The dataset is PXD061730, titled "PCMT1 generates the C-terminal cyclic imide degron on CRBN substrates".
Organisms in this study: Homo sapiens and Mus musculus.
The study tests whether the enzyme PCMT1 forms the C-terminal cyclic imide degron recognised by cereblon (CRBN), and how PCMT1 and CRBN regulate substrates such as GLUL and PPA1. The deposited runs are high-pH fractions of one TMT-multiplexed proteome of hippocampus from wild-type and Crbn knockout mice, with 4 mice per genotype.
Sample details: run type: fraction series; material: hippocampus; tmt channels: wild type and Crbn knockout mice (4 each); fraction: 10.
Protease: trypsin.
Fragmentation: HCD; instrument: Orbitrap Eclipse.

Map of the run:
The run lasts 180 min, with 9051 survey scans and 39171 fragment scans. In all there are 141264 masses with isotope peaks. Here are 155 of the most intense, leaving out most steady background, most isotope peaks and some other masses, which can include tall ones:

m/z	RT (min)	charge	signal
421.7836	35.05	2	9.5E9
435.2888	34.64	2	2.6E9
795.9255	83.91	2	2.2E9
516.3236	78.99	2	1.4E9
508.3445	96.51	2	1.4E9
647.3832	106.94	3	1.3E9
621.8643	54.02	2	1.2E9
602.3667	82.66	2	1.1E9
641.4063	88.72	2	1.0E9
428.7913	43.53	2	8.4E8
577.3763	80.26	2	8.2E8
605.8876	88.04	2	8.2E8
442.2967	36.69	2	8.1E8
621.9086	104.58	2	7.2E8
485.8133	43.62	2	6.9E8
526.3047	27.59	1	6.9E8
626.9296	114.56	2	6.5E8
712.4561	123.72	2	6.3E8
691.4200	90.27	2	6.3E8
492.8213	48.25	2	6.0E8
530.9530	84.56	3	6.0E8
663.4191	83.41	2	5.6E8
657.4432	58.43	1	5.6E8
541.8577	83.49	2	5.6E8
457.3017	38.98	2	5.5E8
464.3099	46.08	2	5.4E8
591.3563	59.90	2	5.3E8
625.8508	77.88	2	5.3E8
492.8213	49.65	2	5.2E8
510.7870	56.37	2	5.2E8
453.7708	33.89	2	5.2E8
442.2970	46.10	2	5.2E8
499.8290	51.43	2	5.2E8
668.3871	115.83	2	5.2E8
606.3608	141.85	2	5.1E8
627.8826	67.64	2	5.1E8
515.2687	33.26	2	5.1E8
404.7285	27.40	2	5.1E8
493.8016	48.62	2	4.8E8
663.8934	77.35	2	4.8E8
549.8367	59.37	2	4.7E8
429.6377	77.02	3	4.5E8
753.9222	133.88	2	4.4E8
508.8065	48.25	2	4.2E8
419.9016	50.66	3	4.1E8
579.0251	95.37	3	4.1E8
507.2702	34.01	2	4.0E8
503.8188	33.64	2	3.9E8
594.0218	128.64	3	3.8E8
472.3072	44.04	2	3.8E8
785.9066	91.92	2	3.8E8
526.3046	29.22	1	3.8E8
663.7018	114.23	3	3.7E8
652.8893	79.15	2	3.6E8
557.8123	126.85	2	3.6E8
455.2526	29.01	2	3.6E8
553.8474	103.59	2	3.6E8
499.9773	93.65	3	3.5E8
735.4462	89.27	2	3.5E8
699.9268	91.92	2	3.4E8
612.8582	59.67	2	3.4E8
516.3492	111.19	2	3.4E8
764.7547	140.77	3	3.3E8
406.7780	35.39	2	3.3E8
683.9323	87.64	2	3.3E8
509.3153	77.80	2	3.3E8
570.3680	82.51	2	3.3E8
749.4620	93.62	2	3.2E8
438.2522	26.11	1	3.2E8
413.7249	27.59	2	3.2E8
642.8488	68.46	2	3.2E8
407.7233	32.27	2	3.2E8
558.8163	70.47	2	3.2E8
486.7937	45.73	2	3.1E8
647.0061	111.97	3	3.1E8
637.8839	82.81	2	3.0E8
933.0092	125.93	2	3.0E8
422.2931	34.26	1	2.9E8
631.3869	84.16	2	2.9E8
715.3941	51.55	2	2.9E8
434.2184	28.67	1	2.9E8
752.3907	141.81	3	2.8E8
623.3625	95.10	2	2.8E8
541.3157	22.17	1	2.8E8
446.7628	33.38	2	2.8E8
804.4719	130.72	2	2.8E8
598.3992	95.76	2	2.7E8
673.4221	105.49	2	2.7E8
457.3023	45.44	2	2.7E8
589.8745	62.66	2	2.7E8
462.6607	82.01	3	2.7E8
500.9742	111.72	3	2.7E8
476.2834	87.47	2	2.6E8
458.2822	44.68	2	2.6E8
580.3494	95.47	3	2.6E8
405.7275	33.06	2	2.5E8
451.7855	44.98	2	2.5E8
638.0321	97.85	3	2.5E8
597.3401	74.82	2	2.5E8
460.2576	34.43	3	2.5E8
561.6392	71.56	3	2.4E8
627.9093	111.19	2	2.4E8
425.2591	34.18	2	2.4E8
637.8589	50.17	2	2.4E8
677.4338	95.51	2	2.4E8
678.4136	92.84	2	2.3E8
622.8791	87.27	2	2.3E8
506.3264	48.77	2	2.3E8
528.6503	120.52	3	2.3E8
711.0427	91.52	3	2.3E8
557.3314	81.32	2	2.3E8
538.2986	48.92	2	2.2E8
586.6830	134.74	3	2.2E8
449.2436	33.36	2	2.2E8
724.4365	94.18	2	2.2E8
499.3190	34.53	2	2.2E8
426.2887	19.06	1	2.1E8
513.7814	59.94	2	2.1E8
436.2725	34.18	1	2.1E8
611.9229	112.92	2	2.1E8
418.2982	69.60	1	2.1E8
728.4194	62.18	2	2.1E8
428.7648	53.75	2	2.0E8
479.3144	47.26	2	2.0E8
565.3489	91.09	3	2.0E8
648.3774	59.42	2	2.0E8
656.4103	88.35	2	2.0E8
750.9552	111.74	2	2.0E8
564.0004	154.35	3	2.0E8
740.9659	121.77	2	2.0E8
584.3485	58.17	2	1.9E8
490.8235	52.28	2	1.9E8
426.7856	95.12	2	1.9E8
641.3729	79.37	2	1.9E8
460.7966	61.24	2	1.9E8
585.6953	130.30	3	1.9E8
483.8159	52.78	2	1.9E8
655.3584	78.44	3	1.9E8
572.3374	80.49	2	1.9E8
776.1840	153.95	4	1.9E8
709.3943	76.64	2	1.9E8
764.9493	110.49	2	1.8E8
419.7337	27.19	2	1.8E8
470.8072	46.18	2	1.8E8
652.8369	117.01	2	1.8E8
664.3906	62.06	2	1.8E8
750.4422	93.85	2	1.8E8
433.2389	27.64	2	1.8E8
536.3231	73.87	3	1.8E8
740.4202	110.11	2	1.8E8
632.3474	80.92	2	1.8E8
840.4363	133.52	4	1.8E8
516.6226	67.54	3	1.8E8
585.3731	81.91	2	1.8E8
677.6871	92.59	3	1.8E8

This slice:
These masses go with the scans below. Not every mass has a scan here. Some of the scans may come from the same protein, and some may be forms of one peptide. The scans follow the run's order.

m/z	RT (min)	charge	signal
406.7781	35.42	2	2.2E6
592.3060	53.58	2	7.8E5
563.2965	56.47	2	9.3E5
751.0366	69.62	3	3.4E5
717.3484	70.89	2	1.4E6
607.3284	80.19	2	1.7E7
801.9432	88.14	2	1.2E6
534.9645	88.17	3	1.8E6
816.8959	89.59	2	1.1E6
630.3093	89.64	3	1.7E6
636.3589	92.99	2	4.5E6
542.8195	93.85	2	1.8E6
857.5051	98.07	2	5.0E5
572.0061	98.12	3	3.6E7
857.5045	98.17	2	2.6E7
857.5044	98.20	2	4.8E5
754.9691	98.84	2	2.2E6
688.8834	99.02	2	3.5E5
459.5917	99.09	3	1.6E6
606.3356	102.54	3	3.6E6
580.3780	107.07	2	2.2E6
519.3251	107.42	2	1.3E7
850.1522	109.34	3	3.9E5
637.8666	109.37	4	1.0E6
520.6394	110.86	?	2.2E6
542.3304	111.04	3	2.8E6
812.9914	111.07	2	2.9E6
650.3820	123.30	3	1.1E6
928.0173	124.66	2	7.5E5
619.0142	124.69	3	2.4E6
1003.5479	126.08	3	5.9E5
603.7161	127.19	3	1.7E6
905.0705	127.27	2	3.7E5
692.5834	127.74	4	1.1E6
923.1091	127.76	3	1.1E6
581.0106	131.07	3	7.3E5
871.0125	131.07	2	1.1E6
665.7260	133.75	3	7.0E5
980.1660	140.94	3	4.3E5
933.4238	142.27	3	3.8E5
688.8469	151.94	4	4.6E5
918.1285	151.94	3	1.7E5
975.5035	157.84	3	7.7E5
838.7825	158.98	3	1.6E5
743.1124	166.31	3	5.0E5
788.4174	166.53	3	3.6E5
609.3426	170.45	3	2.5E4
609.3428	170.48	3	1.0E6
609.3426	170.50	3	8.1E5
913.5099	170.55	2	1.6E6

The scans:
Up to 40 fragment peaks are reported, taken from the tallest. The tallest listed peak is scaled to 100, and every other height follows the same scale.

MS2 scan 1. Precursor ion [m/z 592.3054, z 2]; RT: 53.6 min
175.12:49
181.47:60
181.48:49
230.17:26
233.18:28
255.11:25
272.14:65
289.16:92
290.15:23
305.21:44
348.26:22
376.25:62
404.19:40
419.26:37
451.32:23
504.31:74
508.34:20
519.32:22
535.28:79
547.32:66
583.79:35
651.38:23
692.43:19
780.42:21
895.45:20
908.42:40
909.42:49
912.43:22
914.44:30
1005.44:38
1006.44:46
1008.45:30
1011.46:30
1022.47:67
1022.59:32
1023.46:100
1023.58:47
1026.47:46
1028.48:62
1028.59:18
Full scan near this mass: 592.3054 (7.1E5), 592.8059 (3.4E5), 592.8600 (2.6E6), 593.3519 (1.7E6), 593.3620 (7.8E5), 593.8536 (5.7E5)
Sequences that fit:
- [+304.2071]-AQFEDRN (firm, 99%)
From: Protein dpy-30 homolog (Dpy30, Q99LT0)
Peak annotations: 289.16: y2, 404.19: y3, 376.25: b1, 504.31: b2, 651.38: b3, 780.42: b4, 895.45: b5, 272.14: y2-NH3, 348.26: a1, 583.79: precursor-NH3++, 305.21: intact tag

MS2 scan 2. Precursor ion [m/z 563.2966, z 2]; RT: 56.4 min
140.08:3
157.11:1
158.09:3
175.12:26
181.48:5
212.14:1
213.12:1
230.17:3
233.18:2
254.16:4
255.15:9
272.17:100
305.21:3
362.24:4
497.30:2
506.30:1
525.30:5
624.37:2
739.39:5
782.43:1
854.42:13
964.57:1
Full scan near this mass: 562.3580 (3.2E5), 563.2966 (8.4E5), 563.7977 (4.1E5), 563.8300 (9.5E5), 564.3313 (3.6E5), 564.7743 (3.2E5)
Sequences that fit:
- [+304.2071]-GYVDDPR (firm, 99%)
From: ADP-ribose pyrophosphatase, mitochondrial (Nudt9, Q8BVU5) (or a close relative)
Peak annotations: 175.12: y1, 272.17: y2, 362.24: b1, 525.30: b2, 624.37: b3, 739.39: b4, 854.42: b5, 157.11: y1-H2O, 158.09: y1-NH3, 254.16: y2-H2O, 255.15: y2-NH3, 497.30: a2, 305.21: intact tag

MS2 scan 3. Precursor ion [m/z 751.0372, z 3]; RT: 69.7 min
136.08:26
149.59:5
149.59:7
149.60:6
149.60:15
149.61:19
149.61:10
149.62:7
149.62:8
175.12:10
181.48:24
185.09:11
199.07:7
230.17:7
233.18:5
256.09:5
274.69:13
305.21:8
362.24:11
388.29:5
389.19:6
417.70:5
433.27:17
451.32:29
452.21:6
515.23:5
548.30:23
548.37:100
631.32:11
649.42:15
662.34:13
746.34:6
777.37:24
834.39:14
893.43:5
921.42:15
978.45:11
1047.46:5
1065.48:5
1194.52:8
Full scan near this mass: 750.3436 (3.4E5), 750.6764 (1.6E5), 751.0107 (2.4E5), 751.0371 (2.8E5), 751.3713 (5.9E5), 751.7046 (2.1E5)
Sequences that fit:
- [+304.2071]-GADNDGSGSESGYTTPK[+304.2071] (firm, 99%)
From: FMR1-interacting protein NUFIP2 (Nufip2, Q5F2E7)
Peak annotations: 451.32: y1, 548.37: y2, 274.69: y2++, 649.42: y3, 362.24: b1, 433.27: b2, 548.30: b3, 662.34: b4, 777.37: b5, 834.39: b6, 921.42: b7, 978.45: b8, 1065.48: b9, 1194.52: b10, 1047.46: b9-H2O, 893.43: a7, 136.08: imm Y, 305.21: intact tag

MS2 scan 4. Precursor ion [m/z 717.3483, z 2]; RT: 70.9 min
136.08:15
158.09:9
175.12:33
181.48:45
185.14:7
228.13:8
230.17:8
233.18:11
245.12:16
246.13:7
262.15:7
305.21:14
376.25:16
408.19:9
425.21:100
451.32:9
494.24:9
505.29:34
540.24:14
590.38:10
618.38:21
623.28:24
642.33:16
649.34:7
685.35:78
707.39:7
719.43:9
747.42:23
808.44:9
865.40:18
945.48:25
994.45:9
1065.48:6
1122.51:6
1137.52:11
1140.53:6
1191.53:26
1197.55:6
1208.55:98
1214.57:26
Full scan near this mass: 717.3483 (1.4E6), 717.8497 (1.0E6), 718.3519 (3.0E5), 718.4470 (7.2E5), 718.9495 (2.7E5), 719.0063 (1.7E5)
Sequences that fit:
- [+304.2071]-AEIEM[+15.9949]DYSR (firm, 99%)
From: SLIT-ROBO Rho GTPase-activating protein 2 (Srgap2, Q91Z67) (or a close relative)
Peak annotations: 175.12: y1, 262.15: y2, 425.21: y3, 540.24: y4, 376.25: b1, 505.29: b2, 618.38: b3, 747.42: b4, 158.09: y1-NH3, 245.12: y2-NH3, 408.19: y3-NH3, 623.28: y5-CH4SO, 865.40: y7-CH4SO, 994.45: y8-CH4SO, 945.48: b6-CH4SO, 590.38: a3, 719.43: a4, 685.35: precursor-CH4SO++, 136.08: imm Y, 305.21: intact tag

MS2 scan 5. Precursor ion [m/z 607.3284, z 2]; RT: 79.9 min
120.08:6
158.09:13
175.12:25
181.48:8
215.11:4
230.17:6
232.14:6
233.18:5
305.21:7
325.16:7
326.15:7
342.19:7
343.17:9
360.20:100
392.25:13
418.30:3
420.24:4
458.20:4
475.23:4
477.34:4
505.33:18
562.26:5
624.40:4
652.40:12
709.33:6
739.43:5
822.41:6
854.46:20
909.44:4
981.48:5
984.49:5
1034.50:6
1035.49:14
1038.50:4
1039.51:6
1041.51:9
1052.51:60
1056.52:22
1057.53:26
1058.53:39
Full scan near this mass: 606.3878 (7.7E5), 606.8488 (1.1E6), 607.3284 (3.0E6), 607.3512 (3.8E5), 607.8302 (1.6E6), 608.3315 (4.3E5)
Sequences that fit:
- [+304.2071]-SLFSDQGR (firm, 99%)
From: Histamine N-methyltransferase (Hnmt, Q91VF2)
Peak annotations: 175.12: y1, 232.14: y2, 360.20: y3, 475.23: y4, 562.26: y5, 709.33: y6, 822.41: y7, 392.25: b1, 505.33: b2, 652.40: b3, 739.43: b4, 854.46: b5, 158.09: y1-NH3, 215.11: y2-NH3, 342.19: y3-H2O, 343.17: y3-NH3, 458.20: y4-NH3, 477.34: a2, 624.40: a3, 120.08: imm F, 305.21: intact tag

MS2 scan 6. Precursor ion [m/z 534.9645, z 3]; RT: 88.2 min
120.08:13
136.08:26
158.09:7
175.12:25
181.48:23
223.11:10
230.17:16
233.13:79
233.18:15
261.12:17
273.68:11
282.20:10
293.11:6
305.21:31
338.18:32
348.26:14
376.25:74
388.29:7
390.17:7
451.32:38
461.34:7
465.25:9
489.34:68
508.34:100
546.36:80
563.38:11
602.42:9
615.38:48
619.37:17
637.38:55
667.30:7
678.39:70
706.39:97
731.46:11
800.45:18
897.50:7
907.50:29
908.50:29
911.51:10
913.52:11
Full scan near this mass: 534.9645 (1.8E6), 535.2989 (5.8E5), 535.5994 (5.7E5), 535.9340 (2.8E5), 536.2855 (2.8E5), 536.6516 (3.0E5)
Sequences that fit:
- [+304.2071]-ALGC[+57.0215]PYEGK[+304.2071] (firm, 99%)
From: Hydroxymethylglutaryl-CoA lyase, mitochondrial (Hmgcl, P38060)
Peak annotations: 451.32: y1, 508.34: y2, 637.38: y3, 800.45: y4, 897.50: y5, 376.25: b1, 489.34: b2, 546.36: b3, 706.39: b4, 619.37: y3-H2O, 348.26: a1, 461.34: a2, 678.39: a4, 233.13: internal PY-CO, 261.12: internal PY, 293.11: internal YE, 390.17: internal PYE, 136.08: imm Y, 305.21: intact tag

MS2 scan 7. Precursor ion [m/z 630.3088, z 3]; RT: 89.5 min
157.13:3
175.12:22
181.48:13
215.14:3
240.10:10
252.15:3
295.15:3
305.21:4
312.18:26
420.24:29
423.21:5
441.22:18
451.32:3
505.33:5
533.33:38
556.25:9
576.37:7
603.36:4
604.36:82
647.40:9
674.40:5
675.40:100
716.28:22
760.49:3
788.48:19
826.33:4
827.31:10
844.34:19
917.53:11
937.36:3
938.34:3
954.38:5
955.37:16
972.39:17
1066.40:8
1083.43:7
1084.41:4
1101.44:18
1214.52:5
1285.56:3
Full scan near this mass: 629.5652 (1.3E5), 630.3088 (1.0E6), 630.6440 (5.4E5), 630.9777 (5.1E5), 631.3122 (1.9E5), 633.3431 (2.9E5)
Sequences that fit:
- [+304.2071]-DLAALEQQC[+57.0215]DEHR (firm, 99%)
From: Glucocorticoid modulatory element-binding protein 2 (Gmeb2, P58929)
Peak annotations: 175.12: y1, 312.18: y2, 441.22: y3, 556.25: y4, 716.28: y5, 844.34: y6, 972.39: y7, 1101.44: y8, 1214.52: y9, 1285.56: y10, 420.24: b1, 533.33: b2, 604.36: b3, 675.40: b4, 788.48: b5, 917.53: b6, 295.15: y2-NH3, 423.21: y3-H2O, 826.33: y6-H2O, 827.31: y6-NH3, 954.38: y7-H2O, 955.37: y7-NH3, 1083.43: y8-H2O, 1084.41: y8-NH3, 505.33: a2, 576.37: a3, 647.40: a4, 760.49: a5, 305.21: intact tag

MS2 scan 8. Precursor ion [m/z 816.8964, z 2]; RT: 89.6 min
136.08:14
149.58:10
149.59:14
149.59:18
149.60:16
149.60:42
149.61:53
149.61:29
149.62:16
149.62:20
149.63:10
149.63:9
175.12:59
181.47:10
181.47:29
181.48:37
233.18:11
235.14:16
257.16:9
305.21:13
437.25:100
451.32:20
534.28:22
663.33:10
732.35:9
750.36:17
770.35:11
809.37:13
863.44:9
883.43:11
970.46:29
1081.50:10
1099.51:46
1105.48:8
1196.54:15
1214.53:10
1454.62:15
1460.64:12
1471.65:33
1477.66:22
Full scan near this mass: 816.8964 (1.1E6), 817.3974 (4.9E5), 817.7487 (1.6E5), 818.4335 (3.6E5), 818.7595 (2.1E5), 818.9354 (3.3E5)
Sequences that fit:
- [+304.2071]-NDESLSMDYVR (firm, 99%)
From: Intermembrane lipid transfer protein VPS13A (Vps13a, Q5H8C4)
Peak annotations: 175.12: y1, 437.25: y3, 770.35: y6, 883.43: y7, 970.46: y8, 1099.51: y9, 1214.53: y10, 534.28: b2, 663.33: b3, 750.36: b4, 863.44: b5, 1196.54: b8, 257.16: y2-NH3, 732.35: b4-H2O, 136.08: imm Y, 305.21: intact tag

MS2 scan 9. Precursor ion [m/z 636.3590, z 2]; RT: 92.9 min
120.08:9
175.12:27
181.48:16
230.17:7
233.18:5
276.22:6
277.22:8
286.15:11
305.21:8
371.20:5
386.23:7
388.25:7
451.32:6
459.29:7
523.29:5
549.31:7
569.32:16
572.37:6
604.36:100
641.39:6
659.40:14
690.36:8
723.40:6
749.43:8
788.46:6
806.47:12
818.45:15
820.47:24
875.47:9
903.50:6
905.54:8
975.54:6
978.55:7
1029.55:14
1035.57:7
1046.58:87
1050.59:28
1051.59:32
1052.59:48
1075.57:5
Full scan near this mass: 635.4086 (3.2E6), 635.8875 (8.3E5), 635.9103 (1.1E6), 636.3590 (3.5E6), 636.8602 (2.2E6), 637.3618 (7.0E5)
Sequences that fit:
- [+304.2071]-M[+15.9949]ALSFVQR (firm, 99%)
From: COP9 signalosome complex subunit 1 (Gps1, Q99LD4)
Peak annotations: 175.12: y1, 549.31: y4, 749.43: y6, 820.47: y7, 523.29: b2, 723.40: b4, 286.15: y2-NH3, 459.29: b2-CH4SO, 572.37: b3-CH4SO, 659.40: b4-CH4SO, 806.47: b5-CH4SO, 905.54: b6-CH4SO, 604.36: precursor-CH4SO++, 120.08: imm F, 305.21: intact tag

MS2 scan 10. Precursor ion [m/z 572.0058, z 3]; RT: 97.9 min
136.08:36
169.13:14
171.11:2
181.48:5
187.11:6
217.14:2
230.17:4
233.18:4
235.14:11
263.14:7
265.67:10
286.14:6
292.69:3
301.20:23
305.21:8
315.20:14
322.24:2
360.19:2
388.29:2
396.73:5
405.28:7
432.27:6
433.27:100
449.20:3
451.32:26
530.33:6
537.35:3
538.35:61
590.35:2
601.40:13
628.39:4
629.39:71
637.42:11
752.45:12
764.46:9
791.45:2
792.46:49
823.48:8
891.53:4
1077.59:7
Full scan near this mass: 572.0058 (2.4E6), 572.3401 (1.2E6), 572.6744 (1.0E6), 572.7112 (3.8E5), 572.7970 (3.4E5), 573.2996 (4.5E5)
Sequences that fit:
- [+304.2071]-QPVYVADVSK[+304.2071] (firm, 99%)
From: NADH dehydrogenase [ubiquinone] 1 alpha subcomplex subunit 9, mitochondrial (Ndufa9, Q9DC69)
Peak annotations: 451.32: y1, 538.35: y2, 637.42: y3, 752.45: y4, 823.48: y5, 433.27: b1, 530.33: b2, 629.39: b3, 792.46: b4, 891.53: b5, 1077.59: b7, 405.28: a1, 601.40: a3, 764.46: a4, 171.11: internal VA, 187.11: internal VS, 235.14: internal VY-CO, 263.14: internal VY, 286.14: internal VAD, 360.19: internal PVY, 449.20: internal YVAD, 136.08: imm Y, 305.21: intact tag

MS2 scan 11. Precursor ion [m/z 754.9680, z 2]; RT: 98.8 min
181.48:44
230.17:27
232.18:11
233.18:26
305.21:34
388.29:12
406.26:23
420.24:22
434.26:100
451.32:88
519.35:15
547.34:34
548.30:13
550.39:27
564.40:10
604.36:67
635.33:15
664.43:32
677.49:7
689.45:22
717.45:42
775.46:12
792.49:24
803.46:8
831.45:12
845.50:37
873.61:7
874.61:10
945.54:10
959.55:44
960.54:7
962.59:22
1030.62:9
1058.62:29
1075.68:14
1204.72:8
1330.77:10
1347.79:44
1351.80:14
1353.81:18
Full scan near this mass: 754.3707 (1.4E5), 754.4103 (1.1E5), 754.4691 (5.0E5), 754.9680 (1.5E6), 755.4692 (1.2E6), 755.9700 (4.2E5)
Sequences that fit:
- [+304.2071]-EIGIQNVK[+304.2071] (firm, 99%)
From: General transcription factor IIF subunit 2 (Gtf2f2, Q8R0A0)
Peak annotations: 451.32: y1, 550.39: y2, 664.43: y3, 792.49: y4, 962.59: y6, 1075.68: y7, 434.26: b1, 547.34: b2, 604.36: b3, 717.45: b4, 845.50: b5, 959.55: b6, 1058.62: b7, 775.46: y4-NH3, 406.26: a1, 519.35: a2, 689.45: a4, 1030.62: a7, 305.21: intact tag
Another precursor seems to contribute: [+304.2071]-DQSPVILK[+304.2071] [z=2] - 548.30: b2, 564.40: y2, 635.33: b3, 677.49: y3, 831.45: b5, 873.61: y5

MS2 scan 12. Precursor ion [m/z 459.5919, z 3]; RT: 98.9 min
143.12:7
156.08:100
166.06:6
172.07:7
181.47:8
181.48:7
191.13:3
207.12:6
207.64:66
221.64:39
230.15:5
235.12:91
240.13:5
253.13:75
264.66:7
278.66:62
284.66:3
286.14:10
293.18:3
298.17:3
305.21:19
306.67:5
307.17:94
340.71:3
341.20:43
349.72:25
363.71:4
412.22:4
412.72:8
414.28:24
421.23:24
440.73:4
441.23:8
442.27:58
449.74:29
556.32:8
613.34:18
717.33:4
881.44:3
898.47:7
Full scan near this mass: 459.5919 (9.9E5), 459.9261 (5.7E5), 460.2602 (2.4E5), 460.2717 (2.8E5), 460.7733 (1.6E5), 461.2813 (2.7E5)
Sequences that fit:
- [+304.2071]-HNGIDGLIPH (firm, 99%)
From: SLIT-ROBO Rho GTPase-activating protein 2 (Srgap2, Q91Z67)
Peak annotations: 156.08: y1, 253.13: y2, 442.27: b1, 221.64: b1++, 556.32: b2, 278.66: b2++, 613.34: b3, 307.17: b3++, 363.71: b4++, 421.23: b5++, 898.47: b6, 449.74: b6++, 235.12: y2-H2O, 298.17: b3-H2O++, 412.22: b5-H2O++, 412.72: b5-NH3++, 881.44: b6-NH3, 440.73: b6-H2O++, 441.23: b6-NH3++, 414.28: a1, 172.07: internal NG, 286.14: internal GID, 305.21: intact tag

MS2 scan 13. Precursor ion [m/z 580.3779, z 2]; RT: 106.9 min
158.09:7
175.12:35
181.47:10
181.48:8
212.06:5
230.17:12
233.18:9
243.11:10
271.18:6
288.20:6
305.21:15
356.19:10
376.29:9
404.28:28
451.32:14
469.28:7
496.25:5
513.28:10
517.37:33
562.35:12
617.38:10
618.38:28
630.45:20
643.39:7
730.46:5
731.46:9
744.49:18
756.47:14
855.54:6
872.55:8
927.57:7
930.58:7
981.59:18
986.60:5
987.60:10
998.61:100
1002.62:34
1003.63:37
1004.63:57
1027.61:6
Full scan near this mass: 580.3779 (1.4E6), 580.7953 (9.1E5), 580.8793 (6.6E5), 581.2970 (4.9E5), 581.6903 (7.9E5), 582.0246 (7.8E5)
Sequences that fit:
- [+304.2071]-VLLNQLR (firm, 99%)
From: Gamma-tubulin complex component 3 (Tubgcp3, P58854)
Peak annotations: 175.12: y1, 288.20: y2, 643.39: y5, 756.47: y6, 404.28: b1, 517.37: b2, 630.45: b3, 744.49: b4, 872.55: b5, 158.09: y1-NH3, 271.18: y2-NH3, 513.28: y4-NH3, 376.29: a1, 356.19: internal LNQ, 469.28: internal LLNQ, 305.21: intact tag

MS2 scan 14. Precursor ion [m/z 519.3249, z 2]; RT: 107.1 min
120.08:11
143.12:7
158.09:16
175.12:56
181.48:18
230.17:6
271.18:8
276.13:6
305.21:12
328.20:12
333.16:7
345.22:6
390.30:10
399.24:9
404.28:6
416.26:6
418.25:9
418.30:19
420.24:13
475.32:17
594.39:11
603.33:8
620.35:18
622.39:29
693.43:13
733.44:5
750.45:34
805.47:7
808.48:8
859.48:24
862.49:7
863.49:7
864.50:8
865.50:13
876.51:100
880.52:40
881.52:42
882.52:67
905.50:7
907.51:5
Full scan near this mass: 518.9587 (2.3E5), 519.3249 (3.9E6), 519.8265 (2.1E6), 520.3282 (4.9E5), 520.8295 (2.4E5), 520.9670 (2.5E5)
Sequences that fit:
- [+304.2071]-LGFAGLR (firm, 99%)
From: Chronophin (Pdxp, P60487)
Peak annotations: 175.12: y1, 345.22: y3, 416.26: y4, 620.35: y6, 418.30: b1, 475.32: b2, 622.39: b3, 693.43: b4, 750.45: b5, 158.09: y1-NH3, 271.18: y2-NH3, 328.20: y3-NH3, 399.24: y4-NH3, 603.33: y6-NH3, 390.30: a1, 594.39: a3, 276.13: internal GFA, 333.16: internal GFAG, 120.08: imm F, 305.21: intact tag

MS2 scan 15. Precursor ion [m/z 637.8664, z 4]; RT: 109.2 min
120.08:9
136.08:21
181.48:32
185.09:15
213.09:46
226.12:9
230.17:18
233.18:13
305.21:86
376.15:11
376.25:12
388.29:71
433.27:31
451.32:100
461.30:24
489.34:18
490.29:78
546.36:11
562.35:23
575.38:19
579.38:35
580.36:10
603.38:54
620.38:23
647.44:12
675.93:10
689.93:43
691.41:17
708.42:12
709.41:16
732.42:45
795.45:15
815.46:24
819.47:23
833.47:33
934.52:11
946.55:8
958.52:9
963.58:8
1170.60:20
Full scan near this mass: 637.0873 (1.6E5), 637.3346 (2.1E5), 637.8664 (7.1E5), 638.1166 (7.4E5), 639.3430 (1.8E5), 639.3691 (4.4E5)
Sequences that fit:
- [+304.2071]-QGLETLK[+304.2071]PDYSEQK[+304.2071] (firm, 99%)
From: FMR1-interacting protein NUFIP2 (Nufip2, Q5F2E7)
Peak annotations: 451.32: y1, 579.38: y2, 708.42: y3, 795.45: y4, 958.52: y5, 1170.60: y7, 433.27: b1, 490.29: b2, 603.38: b3, 732.42: b4, 833.47: b5, 946.55: b6, 689.93: b7++, 562.35: y2-NH3, 815.46: b5-H2O, 575.38: a3, 185.09: internal PD-CO, 213.09: internal PD, 376.15: internal PDY, 647.44: internal TLK[+304.2071], 136.08: imm Y, 305.21: intact tag

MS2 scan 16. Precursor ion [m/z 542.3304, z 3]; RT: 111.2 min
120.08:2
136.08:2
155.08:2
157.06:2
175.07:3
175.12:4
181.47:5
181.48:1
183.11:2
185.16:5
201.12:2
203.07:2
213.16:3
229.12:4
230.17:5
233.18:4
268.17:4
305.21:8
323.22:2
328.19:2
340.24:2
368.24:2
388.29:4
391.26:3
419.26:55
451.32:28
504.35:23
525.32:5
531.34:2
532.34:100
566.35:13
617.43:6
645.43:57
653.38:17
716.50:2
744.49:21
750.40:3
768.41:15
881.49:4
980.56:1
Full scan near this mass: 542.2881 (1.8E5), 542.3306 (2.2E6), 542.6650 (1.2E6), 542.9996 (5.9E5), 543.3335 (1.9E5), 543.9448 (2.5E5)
Sequences that fit:
- [+304.2071]-NIIVLDSDK[+304.2071] (firm, 99%)
From: Intermembrane lipid transfer protein VPS13A (Vps13a, Q5H8C4)
Peak annotations: 451.32: y1, 566.35: y2, 653.38: y3, 768.41: y4, 881.49: y5, 980.56: y6, 419.26: b1, 532.34: b2, 645.43: b3, 744.49: b4, 750.40: y4-H2O, 391.26: a1, 504.35: a2, 617.43: a3, 716.50: a4, 175.07: internal DS-CO, 185.16: internal IV-CO, 201.12: internal LD-CO, 203.07: internal DS, 213.16: internal IV, 229.12: internal LD, 328.19: internal VLD, 305.21: intact tag

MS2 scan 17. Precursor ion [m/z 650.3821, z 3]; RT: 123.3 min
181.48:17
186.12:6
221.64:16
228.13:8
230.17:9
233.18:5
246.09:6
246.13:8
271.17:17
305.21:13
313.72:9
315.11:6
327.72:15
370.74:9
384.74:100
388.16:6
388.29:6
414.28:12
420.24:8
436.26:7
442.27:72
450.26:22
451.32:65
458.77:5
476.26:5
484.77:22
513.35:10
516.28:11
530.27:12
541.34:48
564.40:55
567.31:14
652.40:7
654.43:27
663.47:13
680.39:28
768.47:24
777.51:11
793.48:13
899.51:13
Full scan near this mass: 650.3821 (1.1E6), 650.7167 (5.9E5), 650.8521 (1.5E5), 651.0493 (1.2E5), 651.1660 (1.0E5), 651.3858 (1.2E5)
Sequences that fit:
- [+304.2071]-HVINMC[+57.0215]LNVIK[+304.2071] (firm, 99%)
From: COP9 signalosome complex subunit 1 (Gps1, Q99LD4)
Peak annotations: 451.32: y1, 564.40: y2, 663.47: y3, 777.51: y4, 442.27: b1, 221.64: b1++, 541.34: b2, 271.17: b2++, 654.43: b3, 327.72: b3++, 768.47: b4, 384.74: b4++, 899.51: b5, 450.26: b5++, 530.27: b6++, 414.28: a1, 513.35: a2, 228.13: internal IN, 246.09: internal NM, 388.16: internal C[+57.0215]LN, 305.21: intact tag

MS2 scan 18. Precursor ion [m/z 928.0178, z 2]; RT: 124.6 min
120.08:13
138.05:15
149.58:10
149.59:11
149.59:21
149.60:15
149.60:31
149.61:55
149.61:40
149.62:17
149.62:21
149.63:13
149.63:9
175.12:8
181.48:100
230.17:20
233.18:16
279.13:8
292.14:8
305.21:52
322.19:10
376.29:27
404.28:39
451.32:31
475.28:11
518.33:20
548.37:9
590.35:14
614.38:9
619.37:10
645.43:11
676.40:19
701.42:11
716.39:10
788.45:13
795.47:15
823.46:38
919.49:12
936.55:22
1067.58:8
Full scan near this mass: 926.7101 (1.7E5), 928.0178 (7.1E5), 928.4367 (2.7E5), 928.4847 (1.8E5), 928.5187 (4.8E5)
Sequences that fit:
- [+304.2071]-VNTGFLMSSYK[+304.2071] (firm, 99%)
From: Isoform C15orf38-AP3S2 of Arpin (ARPIN, Q7Z6K5-2, Homo sapiens) (or a close relative)
Peak annotations: 451.32: y1, 614.38: y2, 701.42: y3, 788.45: y4, 919.49: y5, 404.28: b1, 518.33: b2, 619.37: b3, 676.40: b4, 823.46: b5, 936.55: b6, 1067.58: b7, 376.29: a1, 795.47: a5, 120.08: imm F, 305.21: intact tag

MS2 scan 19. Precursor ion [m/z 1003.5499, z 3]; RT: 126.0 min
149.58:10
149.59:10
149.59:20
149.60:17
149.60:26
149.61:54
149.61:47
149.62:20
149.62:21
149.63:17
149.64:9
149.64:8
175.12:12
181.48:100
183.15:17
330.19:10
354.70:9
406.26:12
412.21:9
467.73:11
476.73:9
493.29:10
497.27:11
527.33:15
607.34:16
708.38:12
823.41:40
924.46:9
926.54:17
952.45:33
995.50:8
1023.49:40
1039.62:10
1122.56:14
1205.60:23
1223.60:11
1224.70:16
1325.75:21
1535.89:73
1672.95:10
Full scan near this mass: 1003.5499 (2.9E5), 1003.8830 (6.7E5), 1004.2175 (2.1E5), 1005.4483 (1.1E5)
Sequences that fit:
- [+304.2071]-TSNTDEAVTIHPITGQISVVNPAALR (firm, 99%)
From: Protocadherin Fat 2 (Fat2, Q5F226)
Peak annotations: 175.12: y1, 527.33: y5, 926.54: y9, 1039.62: y10, 1224.70: y12, 1325.75: y13, 1535.89: y15, 1672.95: y16, 406.26: b1, 493.29: b2, 607.34: b3, 708.38: b4, 823.41: b5, 952.45: b6, 1023.49: b7, 1122.56: b8, 1223.60: b9, 1205.60: b9-H2O, 924.46: a6, 995.50: a7, 497.27: internal PITGQ

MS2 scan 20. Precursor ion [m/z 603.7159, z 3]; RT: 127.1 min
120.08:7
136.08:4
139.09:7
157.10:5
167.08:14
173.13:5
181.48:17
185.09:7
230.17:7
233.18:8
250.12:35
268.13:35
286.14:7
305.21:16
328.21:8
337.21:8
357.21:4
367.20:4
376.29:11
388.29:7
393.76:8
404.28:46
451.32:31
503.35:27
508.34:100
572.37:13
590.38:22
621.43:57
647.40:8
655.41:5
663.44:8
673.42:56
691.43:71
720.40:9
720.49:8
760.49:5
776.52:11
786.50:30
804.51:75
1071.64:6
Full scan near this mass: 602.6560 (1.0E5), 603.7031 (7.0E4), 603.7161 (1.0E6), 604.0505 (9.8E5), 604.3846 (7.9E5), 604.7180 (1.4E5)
Sequences that fit:
- [+304.2071]-VVSTLPSTVLGK[+304.2071] (firm, 99%)
From: Glucocorticoid modulatory element-binding protein 2 (Gmeb2, P58929)
Peak annotations: 451.32: y1, 508.34: y2, 621.43: y3, 720.49: y4, 404.28: b1, 503.35: b2, 590.38: b3, 691.43: b4, 804.51: b5, 572.37: b3-H2O, 673.42: b4-H2O, 786.50: b5-H2O, 1071.64: b8-H2O, 376.29: a1, 663.44: a4, 776.52: a5, 157.10: internal PS-CO, 167.08: internal PS-H2O, 185.09: internal PS, 268.13: internal PST-H2O, 286.14: internal PST, 305.21: intact tag

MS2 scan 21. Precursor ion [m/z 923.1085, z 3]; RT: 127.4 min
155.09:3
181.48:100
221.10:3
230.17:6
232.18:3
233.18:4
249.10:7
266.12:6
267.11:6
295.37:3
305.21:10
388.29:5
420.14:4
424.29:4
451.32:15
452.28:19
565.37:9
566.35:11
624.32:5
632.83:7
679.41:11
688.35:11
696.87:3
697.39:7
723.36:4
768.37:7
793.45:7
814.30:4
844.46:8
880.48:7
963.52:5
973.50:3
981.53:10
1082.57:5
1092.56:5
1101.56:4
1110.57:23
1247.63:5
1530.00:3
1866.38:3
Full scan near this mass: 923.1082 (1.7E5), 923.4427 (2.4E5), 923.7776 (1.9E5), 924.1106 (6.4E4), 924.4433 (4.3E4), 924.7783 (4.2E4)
Sequences that fit:
- [+304.2071]-FLNNSTEHQC[+57.0215]MQEFMDK[+304.2071] (firm, 99%)
From: Histamine N-methyltransferase (Hnmt, Q91VF2)
Peak annotations: 451.32: y1, 566.35: y2, 697.39: y3, 844.46: y4, 973.50: y5, 1101.56: y6, 452.28: b1, 565.37: b2, 679.41: b3, 793.45: b4, 880.48: b5, 981.53: b6, 1110.57: b7, 1247.63: b8, 624.32: b8++, 688.35: b9++, 768.37: b10++, 963.52: b6-H2O, 1092.56: b7-H2O, 424.29: a1, 1082.57: a7, 249.10: internal EH-H2O, 266.12: internal HQ, 267.11: internal EH, 420.14: internal QC[+57.0215]M, 305.21: intact tag

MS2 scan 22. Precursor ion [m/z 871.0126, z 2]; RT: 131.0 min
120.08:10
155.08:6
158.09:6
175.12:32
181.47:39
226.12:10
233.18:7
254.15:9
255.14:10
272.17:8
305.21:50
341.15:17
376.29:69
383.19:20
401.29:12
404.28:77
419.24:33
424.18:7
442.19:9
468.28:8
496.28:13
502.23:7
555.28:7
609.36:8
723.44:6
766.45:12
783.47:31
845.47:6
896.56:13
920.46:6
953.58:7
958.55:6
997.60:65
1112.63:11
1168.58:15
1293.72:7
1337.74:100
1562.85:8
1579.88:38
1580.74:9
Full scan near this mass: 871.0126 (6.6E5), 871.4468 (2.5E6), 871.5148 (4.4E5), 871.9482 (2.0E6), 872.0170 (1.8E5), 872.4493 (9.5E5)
Sequences that fit:
- [+304.2071]-VPQDTLPGVELLR (firm, 99%)
From: Protocadherin Fat 2 (Fat2, Q5F226)
Peak annotations: 175.12: y1, 401.29: y3, 783.47: y7, 896.56: y8, 997.60: y9, 1337.74: y12, 404.28: b1, 845.47: b5, 958.55: b6, 1112.63: b8, 158.09: y1-NH3, 766.45: y7-NH3, 376.29: a1, 155.08: internal PG, 226.12: internal PQ, 254.15: internal PGV, 341.15: internal PQD, 383.19: internal PGVE, 442.19: internal PQDT, 496.28: internal PGVEL, 555.28: internal PQDTL, 609.36: internal PGVELL, 305.21: intact tag

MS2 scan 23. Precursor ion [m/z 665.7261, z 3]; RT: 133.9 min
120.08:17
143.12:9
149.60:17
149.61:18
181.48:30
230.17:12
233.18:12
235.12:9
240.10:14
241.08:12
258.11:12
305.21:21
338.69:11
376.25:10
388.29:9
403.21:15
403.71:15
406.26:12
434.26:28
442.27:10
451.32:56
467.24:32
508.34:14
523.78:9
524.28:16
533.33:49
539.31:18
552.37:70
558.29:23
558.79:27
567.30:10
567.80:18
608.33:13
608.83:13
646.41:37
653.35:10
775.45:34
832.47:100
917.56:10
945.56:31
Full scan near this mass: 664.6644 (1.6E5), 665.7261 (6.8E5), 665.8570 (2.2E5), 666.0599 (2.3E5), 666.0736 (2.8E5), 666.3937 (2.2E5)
Sequences that fit:
- [+304.2071]-EVLEGLQEQLTK[+304.2071] (firm, 99%)
From: MKIAA4127 protein (Bltp3a, Q570Z6)
Peak annotations: 451.32: y1, 552.37: y2, 434.26: b1, 533.33: b2, 646.41: b3, 775.45: b4, 832.47: b5, 945.56: b6, 406.26: a1, 917.56: a6, 240.10: internal QE-H2O, 258.11: internal QE, 305.21: intact tag

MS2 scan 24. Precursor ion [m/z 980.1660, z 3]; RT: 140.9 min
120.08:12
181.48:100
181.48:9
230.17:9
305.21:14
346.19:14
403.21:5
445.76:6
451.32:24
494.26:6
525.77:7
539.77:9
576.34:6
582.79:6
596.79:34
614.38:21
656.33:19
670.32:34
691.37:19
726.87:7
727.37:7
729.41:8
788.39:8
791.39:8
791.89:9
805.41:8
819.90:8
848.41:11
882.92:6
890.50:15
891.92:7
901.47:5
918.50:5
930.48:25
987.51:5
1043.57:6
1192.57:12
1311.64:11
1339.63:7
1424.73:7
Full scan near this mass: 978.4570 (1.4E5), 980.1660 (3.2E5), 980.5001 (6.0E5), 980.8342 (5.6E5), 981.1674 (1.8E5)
Sequences that fit:
- [+304.2071]-RDDNIC[+57.0215]NFLEGGSLIGGSDYK[+304.2071] (firm, 99%)
From: Isoform C15orf38-AP3S2 of Arpin (ARPIN, Q7Z6K5-2, Homo sapiens) (or a close relative)
Peak annotations: 451.32: y1, 614.38: y2, 729.41: y3, 930.48: y6, 1043.57: y7, 576.34: b2, 691.37: b3, 346.19: b3++, 805.41: b4, 403.21: b4++, 918.50: b5, 539.77: b6++, 1192.57: b7, 596.79: b7++, 1339.63: b8, 670.32: b8++, 726.87: b9++, 791.39: b10++, 819.90: b11++, 848.41: b12++, 891.92: b13++, 788.39: b4-NH3, 901.47: b5-NH3, 882.92: b13-H2O++, 890.50: a5, 1311.64: a8, 120.08: imm F, 305.21: intact tag, 727.37: b9++ M+1, 791.89: b10++ M+1

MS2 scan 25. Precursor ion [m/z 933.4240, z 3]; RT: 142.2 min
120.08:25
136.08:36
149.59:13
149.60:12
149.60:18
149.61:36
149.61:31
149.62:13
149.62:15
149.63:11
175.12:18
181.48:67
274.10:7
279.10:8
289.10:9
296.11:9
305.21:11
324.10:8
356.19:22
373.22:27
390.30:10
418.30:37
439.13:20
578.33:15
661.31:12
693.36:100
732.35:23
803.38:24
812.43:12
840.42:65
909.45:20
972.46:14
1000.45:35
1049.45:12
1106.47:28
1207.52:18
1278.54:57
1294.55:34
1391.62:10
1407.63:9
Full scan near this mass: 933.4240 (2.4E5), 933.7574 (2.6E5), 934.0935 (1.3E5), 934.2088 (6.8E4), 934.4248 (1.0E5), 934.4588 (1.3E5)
Sequences that fit:
- [+304.2071]-IC[+57.0215]DFC[+57.0215]YDLLSTGDMAAC[+57.0215]QPTR (firm, 99%)
From: Pleckstrin homology domain-containing family F member 2 (Plekhf2, Q91WB4)
Peak annotations: 175.12: y1, 373.22: y3, 661.31: y5, 732.35: y6, 803.38: y7, 1049.45: y9, 1106.47: y10, 1207.52: y11, 1294.55: y12, 1407.63: y13, 418.30: b1, 578.33: b2, 693.36: b3, 840.42: b4, 1000.45: b5, 1278.54: b7, 1391.62: b8, 356.19: y3-NH3, 390.30: a1, 812.43: a4, 972.46: a5, 274.10: internal TGD, 279.10: internal YD, 289.10: internal C[+57.0215]Q, 296.11: internal C[+57.0215]Y-CO, 324.10: internal C[+57.0215]Y, 439.13: internal C[+57.0215]YD, 120.08: imm F, 136.08: imm Y, 305.21: intact tag

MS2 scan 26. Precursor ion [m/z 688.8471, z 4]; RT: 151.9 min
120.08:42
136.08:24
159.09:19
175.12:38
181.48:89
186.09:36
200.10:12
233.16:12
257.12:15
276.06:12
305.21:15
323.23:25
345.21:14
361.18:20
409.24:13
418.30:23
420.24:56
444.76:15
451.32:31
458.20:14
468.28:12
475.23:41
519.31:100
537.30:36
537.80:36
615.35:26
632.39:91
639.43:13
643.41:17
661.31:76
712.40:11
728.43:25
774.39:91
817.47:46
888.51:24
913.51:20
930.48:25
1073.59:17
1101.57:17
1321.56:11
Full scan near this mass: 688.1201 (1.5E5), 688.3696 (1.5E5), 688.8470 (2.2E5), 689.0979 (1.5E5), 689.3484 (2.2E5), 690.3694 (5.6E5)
Sequences that fit:
- [+304.2071]-DVLGQAQGVLFDC[+57.0215]DGVLWNGER (firm, 99%)
From: Chronophin (Pdxp, P60487)
Peak annotations: 175.12: y1, 361.18: y3, 475.23: y4, 661.31: y5, 774.39: y6, 930.48: y8, 420.24: b1, 519.31: b2, 632.39: b3, 817.47: b5, 888.51: b6, 1073.59: b8, 458.20: y4-NH3, 186.09: internal GQ, 200.10: internal QA, 257.12: internal GQA, 276.06: internal DC[+57.0215], 120.08: imm F, 159.09: imm W, 305.21: intact tag

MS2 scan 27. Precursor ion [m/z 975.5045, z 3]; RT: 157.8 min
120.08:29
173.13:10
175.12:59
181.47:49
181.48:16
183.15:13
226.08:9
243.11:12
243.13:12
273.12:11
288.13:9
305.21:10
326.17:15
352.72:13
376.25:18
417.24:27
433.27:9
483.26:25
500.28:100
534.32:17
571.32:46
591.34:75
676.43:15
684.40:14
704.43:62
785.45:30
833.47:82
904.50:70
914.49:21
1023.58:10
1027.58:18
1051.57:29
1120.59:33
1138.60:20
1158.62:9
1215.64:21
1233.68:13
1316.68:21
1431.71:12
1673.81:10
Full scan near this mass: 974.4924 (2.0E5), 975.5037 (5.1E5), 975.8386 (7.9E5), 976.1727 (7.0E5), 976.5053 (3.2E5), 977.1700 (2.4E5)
Sequences that fit:
- [+304.2071]-AGTGLEAFSINQDTGMLETLAPLDR (firm, 99%)
From: Protocadherin Fat 2 (Fat2, Q5F226)
Peak annotations: 175.12: y1, 500.28: y4, 571.32: y5, 684.40: y6, 785.45: y7, 914.49: y8, 1027.58: y9, 1158.62: y10, 1215.64: y11, 1316.68: y12, 1431.71: y13, 1673.81: y15, 376.25: b1, 433.27: b2, 534.32: b3, 591.34: b4, 704.43: b5, 833.47: b6, 904.50: b7, 1051.57: b8, 1138.60: b9, 273.12: y2-NH3, 483.26: y4-NH3, 1120.59: b9-H2O, 1233.68: b10-H2O, 676.43: a5, 1023.58: a8, 243.11: internal NQ, 243.13: internal LE, 326.17: internal PLD, 120.08: imm F, 305.21: intact tag

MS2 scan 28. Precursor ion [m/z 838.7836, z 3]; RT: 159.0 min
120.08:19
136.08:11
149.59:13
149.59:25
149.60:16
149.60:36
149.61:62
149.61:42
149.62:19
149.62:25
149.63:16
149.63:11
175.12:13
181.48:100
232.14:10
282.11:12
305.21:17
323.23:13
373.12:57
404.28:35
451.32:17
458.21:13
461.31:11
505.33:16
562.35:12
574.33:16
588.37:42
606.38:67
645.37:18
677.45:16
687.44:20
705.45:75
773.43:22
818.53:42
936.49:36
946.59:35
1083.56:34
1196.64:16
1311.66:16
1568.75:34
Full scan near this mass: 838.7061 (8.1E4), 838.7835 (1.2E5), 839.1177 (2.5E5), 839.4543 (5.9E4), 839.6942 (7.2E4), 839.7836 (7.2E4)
Sequences that fit:
- [+304.2071]-VTTVLQPC[+57.0215]DLFYQATQLGR (firm, 99%)
From: Intermembrane lipid transfer protein VPS13A (Vps13a, Q5H8C4)
Peak annotations: 175.12: y1, 232.14: y2, 574.33: y5, 645.37: y6, 773.43: y7, 936.49: y8, 1083.56: y9, 1196.64: y10, 1311.66: y11, 1568.75: y13, 404.28: b1, 505.33: b2, 606.38: b3, 705.45: b4, 818.53: b5, 946.59: b6, 588.37: b3-H2O, 687.44: b4-H2O, 677.45: a4, 373.12: internal PC[+57.0215]D, 120.08: imm F, 136.08: imm Y, 305.21: intact tag

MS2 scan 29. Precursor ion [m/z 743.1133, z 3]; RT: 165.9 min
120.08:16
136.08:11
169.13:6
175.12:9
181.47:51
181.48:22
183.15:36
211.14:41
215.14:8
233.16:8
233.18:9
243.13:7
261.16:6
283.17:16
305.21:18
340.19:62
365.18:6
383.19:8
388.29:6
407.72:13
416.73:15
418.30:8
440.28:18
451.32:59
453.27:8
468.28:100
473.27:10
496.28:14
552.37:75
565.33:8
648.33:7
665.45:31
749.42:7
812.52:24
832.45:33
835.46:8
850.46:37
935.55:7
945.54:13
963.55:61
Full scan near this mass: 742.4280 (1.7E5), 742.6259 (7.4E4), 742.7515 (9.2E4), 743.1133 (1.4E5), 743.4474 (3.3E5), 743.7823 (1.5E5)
Sequences that fit:
- [+304.2071]-YPPSTLPLEIFITK[+304.2071] (firm, 99%)
From: Protocadherin Fat 2 (Fat2, Q5F226)
Peak annotations: 451.32: y1, 552.37: y2, 665.45: y3, 812.52: y4, 468.28: b1, 565.33: b2, 749.42: b4, 850.46: b5, 963.55: b6, 832.45: b5-H2O, 945.54: b6-H2O, 440.28: a1, 935.55: a6, 183.15: internal LP-CO, 211.14: internal LP, 215.14: internal TL, 233.16: internal IF-CO, 243.13: internal LE, 261.16: internal IF, 340.19: internal PLE, 383.19: internal PPST, 453.27: internal LPLE, 496.28: internal PPSTL, 120.08: imm F, 136.08: imm Y, 305.21: intact tag

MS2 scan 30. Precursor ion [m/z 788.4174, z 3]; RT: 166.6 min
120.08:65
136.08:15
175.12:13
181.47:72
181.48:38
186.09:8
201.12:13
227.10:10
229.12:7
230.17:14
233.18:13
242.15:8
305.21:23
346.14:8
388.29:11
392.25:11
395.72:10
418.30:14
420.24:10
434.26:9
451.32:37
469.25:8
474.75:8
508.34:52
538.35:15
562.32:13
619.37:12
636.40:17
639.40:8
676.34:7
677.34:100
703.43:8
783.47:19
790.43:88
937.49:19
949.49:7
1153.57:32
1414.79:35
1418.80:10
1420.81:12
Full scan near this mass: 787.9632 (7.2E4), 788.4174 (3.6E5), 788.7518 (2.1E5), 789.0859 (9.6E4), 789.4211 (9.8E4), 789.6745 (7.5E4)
Sequences that fit:
- [+304.2071]-DAADLFTDLENAFQGK[+304.2071] (firm, 99%)
From: Gamma-tubulin complex component 3 (Tubgcp3, P58854)
Peak annotations: 451.32: y1, 508.34: y2, 636.40: y3, 783.47: y4, 420.24: b1, 562.32: b3, 677.34: b4, 790.43: b5, 937.49: b6, 1153.57: b8, 619.37: y3-NH3, 392.25: a1, 186.09: internal NA, 201.12: internal DL-CO, 229.12: internal DL, 120.08: imm F, 305.21: intact tag

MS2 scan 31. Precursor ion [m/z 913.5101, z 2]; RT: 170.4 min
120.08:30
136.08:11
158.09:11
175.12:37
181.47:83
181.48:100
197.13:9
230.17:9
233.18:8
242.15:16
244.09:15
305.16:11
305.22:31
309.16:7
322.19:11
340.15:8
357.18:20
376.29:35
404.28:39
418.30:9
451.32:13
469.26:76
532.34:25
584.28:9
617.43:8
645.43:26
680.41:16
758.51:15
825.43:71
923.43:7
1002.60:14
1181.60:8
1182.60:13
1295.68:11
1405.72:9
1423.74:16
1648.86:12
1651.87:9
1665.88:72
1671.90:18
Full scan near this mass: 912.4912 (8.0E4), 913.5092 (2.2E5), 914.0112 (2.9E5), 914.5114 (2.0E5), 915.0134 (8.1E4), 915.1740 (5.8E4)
Sequences that fit:
- [+304.2071]-VQLLQDLQDFFR (firm, 99%)
From: SLIT-ROBO Rho GTPase-activating protein 2 (Srgap2, Q91Z67) (or a close relative)
Peak annotations: 175.12: y1, 322.19: y2, 469.26: y3, 584.28: y4, 825.43: y6, 1181.60: y9, 404.28: b1, 532.34: b2, 645.43: b3, 758.51: b4, 158.09: y1-NH3, 305.16: y2-NH3, 923.43: y7-NH3, 1405.72: y11-NH3, 376.29: a1, 617.43: a3, 242.15: internal QL, 244.09: internal QD, 357.18: internal LQD, 120.08: imm F, 305.22: intact tag

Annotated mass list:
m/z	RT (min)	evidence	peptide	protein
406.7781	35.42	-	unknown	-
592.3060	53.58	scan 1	[+304.2071]-AQFEDRN	Dpy30
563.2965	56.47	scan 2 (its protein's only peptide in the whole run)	[+304.2071]-GYVDDPR	Nudt9 (or a close relative) (rests on one peptide)
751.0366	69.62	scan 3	[+304.2071]-GADNDGSGSESGYTTPK[+304.2071]	Nufip2
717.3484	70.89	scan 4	[+304.2071]-AEIEM[+15.9949]DYSR	Srgap2 (or a close relative)
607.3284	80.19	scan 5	[+304.2071]-SLFSDQGR	Hnmt
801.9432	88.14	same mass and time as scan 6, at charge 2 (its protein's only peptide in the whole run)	[+304.2071]-ALGC[+57.0215]PYEGK[+304.2071]	Hmgcl (rests on one peptide)
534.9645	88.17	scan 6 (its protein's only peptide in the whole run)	[+304.2071]-ALGC[+57.0215]PYEGK[+304.2071]	Hmgcl (rests on one peptide)
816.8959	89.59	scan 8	[+304.2071]-NDESLSMDYVR	Vps13a
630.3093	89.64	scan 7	[+304.2071]-DLAALEQQC[+57.0215]DEHR	Gmeb2
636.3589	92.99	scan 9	[+304.2071]-M[+15.9949]ALSFVQR	Gps1
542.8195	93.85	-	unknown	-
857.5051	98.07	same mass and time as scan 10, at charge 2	[+304.2071]-QPVYVADVSK[+304.2071]	Ndufa9
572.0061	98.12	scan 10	[+304.2071]-QPVYVADVSK[+304.2071]	Ndufa9
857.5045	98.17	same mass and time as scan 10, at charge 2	[+304.2071]-QPVYVADVSK[+304.2071]	Ndufa9
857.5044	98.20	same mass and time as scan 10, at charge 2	[+304.2071]-QPVYVADVSK[+304.2071]	Ndufa9
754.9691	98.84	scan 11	[+304.2071]-EIGIQNVK[+304.2071]	Gtf2f2
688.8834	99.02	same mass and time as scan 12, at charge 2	[+304.2071]-HNGIDGLIPH	Srgap2
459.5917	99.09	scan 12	[+304.2071]-HNGIDGLIPH	Srgap2
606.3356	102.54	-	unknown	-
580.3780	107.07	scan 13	[+304.2071]-VLLNQLR	Tubgcp3
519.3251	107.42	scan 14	[+304.2071]-LGFAGLR	Pdxp
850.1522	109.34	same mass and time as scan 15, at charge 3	[+304.2071]-QGLETLK[+304.2071]PDYSEQK[+304.2071]	Nufip2
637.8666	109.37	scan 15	[+304.2071]-QGLETLK[+304.2071]PDYSEQK[+304.2071]	Nufip2
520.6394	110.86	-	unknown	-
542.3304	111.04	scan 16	[+304.2071]-NIIVLDSDK[+304.2071]	Vps13a
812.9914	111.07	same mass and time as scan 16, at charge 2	[+304.2071]-NIIVLDSDK[+304.2071]	Vps13a
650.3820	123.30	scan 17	[+304.2071]-HVINMC[+57.0215]LNVIK[+304.2071]	Gps1
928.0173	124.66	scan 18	[+304.2071]-VNTGFLMSSYK[+304.2071]	ARPIN (or a close relative)
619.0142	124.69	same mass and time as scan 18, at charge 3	[+304.2071]-VNTGFLMSSYK[+304.2071]	ARPIN (or a close relative)
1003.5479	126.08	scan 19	[+304.2071]-TSNTDEAVTIHPITGQISVVNPAALR	Fat2
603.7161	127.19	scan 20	[+304.2071]-VVSTLPSTVLGK[+304.2071]	Gmeb2
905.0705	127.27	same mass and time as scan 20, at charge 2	[+304.2071]-VVSTLPSTVLGK[+304.2071]	Gmeb2
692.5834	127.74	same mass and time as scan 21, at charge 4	[+304.2071]-FLNNSTEHQC[+57.0215]MQEFMDK[+304.2071]	Hnmt
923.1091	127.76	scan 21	[+304.2071]-FLNNSTEHQC[+57.0215]MQEFMDK[+304.2071]	Hnmt
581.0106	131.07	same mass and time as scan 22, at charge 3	[+304.2071]-VPQDTLPGVELLR	Fat2
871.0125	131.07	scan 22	[+304.2071]-VPQDTLPGVELLR	Fat2
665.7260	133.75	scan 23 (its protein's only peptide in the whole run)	[+304.2071]-EVLEGLQEQLTK[+304.2071]	Bltp3a (rests on one peptide)
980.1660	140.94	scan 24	[+304.2071]-RDDNIC[+57.0215]NFLEGGSLIGGSDYK[+304.2071]	ARPIN (or a close relative)
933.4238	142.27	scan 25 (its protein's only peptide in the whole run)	[+304.2071]-IC[+57.0215]DFC[+57.0215]YDLLSTGDMAAC[+57.0215]QPTR	Plekhf2 (rests on one peptide)
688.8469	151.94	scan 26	[+304.2071]-DVLGQAQGVLFDC[+57.0215]DGVLWNGER	Pdxp
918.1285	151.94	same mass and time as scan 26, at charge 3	[+304.2071]-DVLGQAQGVLFDC[+57.0215]DGVLWNGER	Pdxp
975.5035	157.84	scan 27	[+304.2071]-AGTGLEAFSINQDTGMLETLAPLDR	Fat2
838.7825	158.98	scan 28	[+304.2071]-VTTVLQPC[+57.0215]DLFYQATQLGR	Vps13a
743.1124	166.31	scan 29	[+304.2071]-YPPSTLPLEIFITK[+304.2071]	Fat2
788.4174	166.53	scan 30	[+304.2071]-DAADLFTDLENAFQGK[+304.2071]	Tubgcp3
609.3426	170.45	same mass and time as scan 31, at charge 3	[+304.2071]-VQLLQDLQDFFR	Srgap2 (or a close relative)
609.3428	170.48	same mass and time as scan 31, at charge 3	[+304.2071]-VQLLQDLQDFFR	Srgap2 (or a close relative)
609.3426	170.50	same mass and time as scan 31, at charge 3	[+304.2071]-VQLLQDLQDFFR	Srgap2 (or a close relative)
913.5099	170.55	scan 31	[+304.2071]-VQLLQDLQDFFR	Srgap2 (or a close relative)

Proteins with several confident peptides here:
- Scans 3 and 15: 2 peptides of FMR1-interacting protein NUFIP2 (Nufip2, Q5F2E7). These scans cover residues 207-223 and 256-269 of its 692 residues.
- Scans 4, 12 and 31: 3 peptides of SLIT-ROBO Rho GTPase-activating protein 2 (Srgap2, Q91Z67). These scans cover residues 43-54, 57-65 and 770-779 of its 1071 residues. 2 of the peptides could also come from a close relative.
- Scans 5 and 21: 2 peptides of Histamine N-methyltransferase (Hnmt, Q91VF2). These scans cover residues 7-14 and 22-38 of its 295 residues.
- Scans 7 and 20: 2 peptides of Glucocorticoid modulatory element-binding protein 2 (Gmeb2, P58929). These scans cover residues 315-327 and 401-412 of its 530 residues.
- Scans 8, 16 and 28: 3 peptides of Intermembrane lipid transfer protein VPS13A (Vps13a, Q5H8C4). These scans cover residues 1095-1103, 1612-1630 and 1904-1914 of its 3166 residues.
- Scans 9 and 17: 2 peptides of COP9 signalosome complex subunit 1 (Gps1, Q99LD4). These scans cover residues 61-68 and 177-187 of its 471 residues.
- Scans 13 and 30: 2 peptides of Gamma-tubulin complex component 3 (Tubgcp3, P58854). These scans cover residues 516-531 and 768-774 of its 905 residues.
- Scans 14 and 26: 2 peptides of Chronophin (Pdxp, P60487). These scans cover residues 14-35 and 75-81 of its 292 residues.
- Scans 18 and 24: 2 peptides of Isoform C15orf38-AP3S2 of Arpin (ARPIN, Q7Z6K5-2, Homo sapiens). These scans cover residues 91-101 and 243-263 of its 394 residues. Each could also come from a close relative.
- Scans 19, 22, 27 and 29: 4 peptides of Protocadherin Fat 2 (Fat2, Q5F226). These scans cover residues 1073-1097, 1457-1469, 1909-1934 and 3529-3542 of its 4351 residues.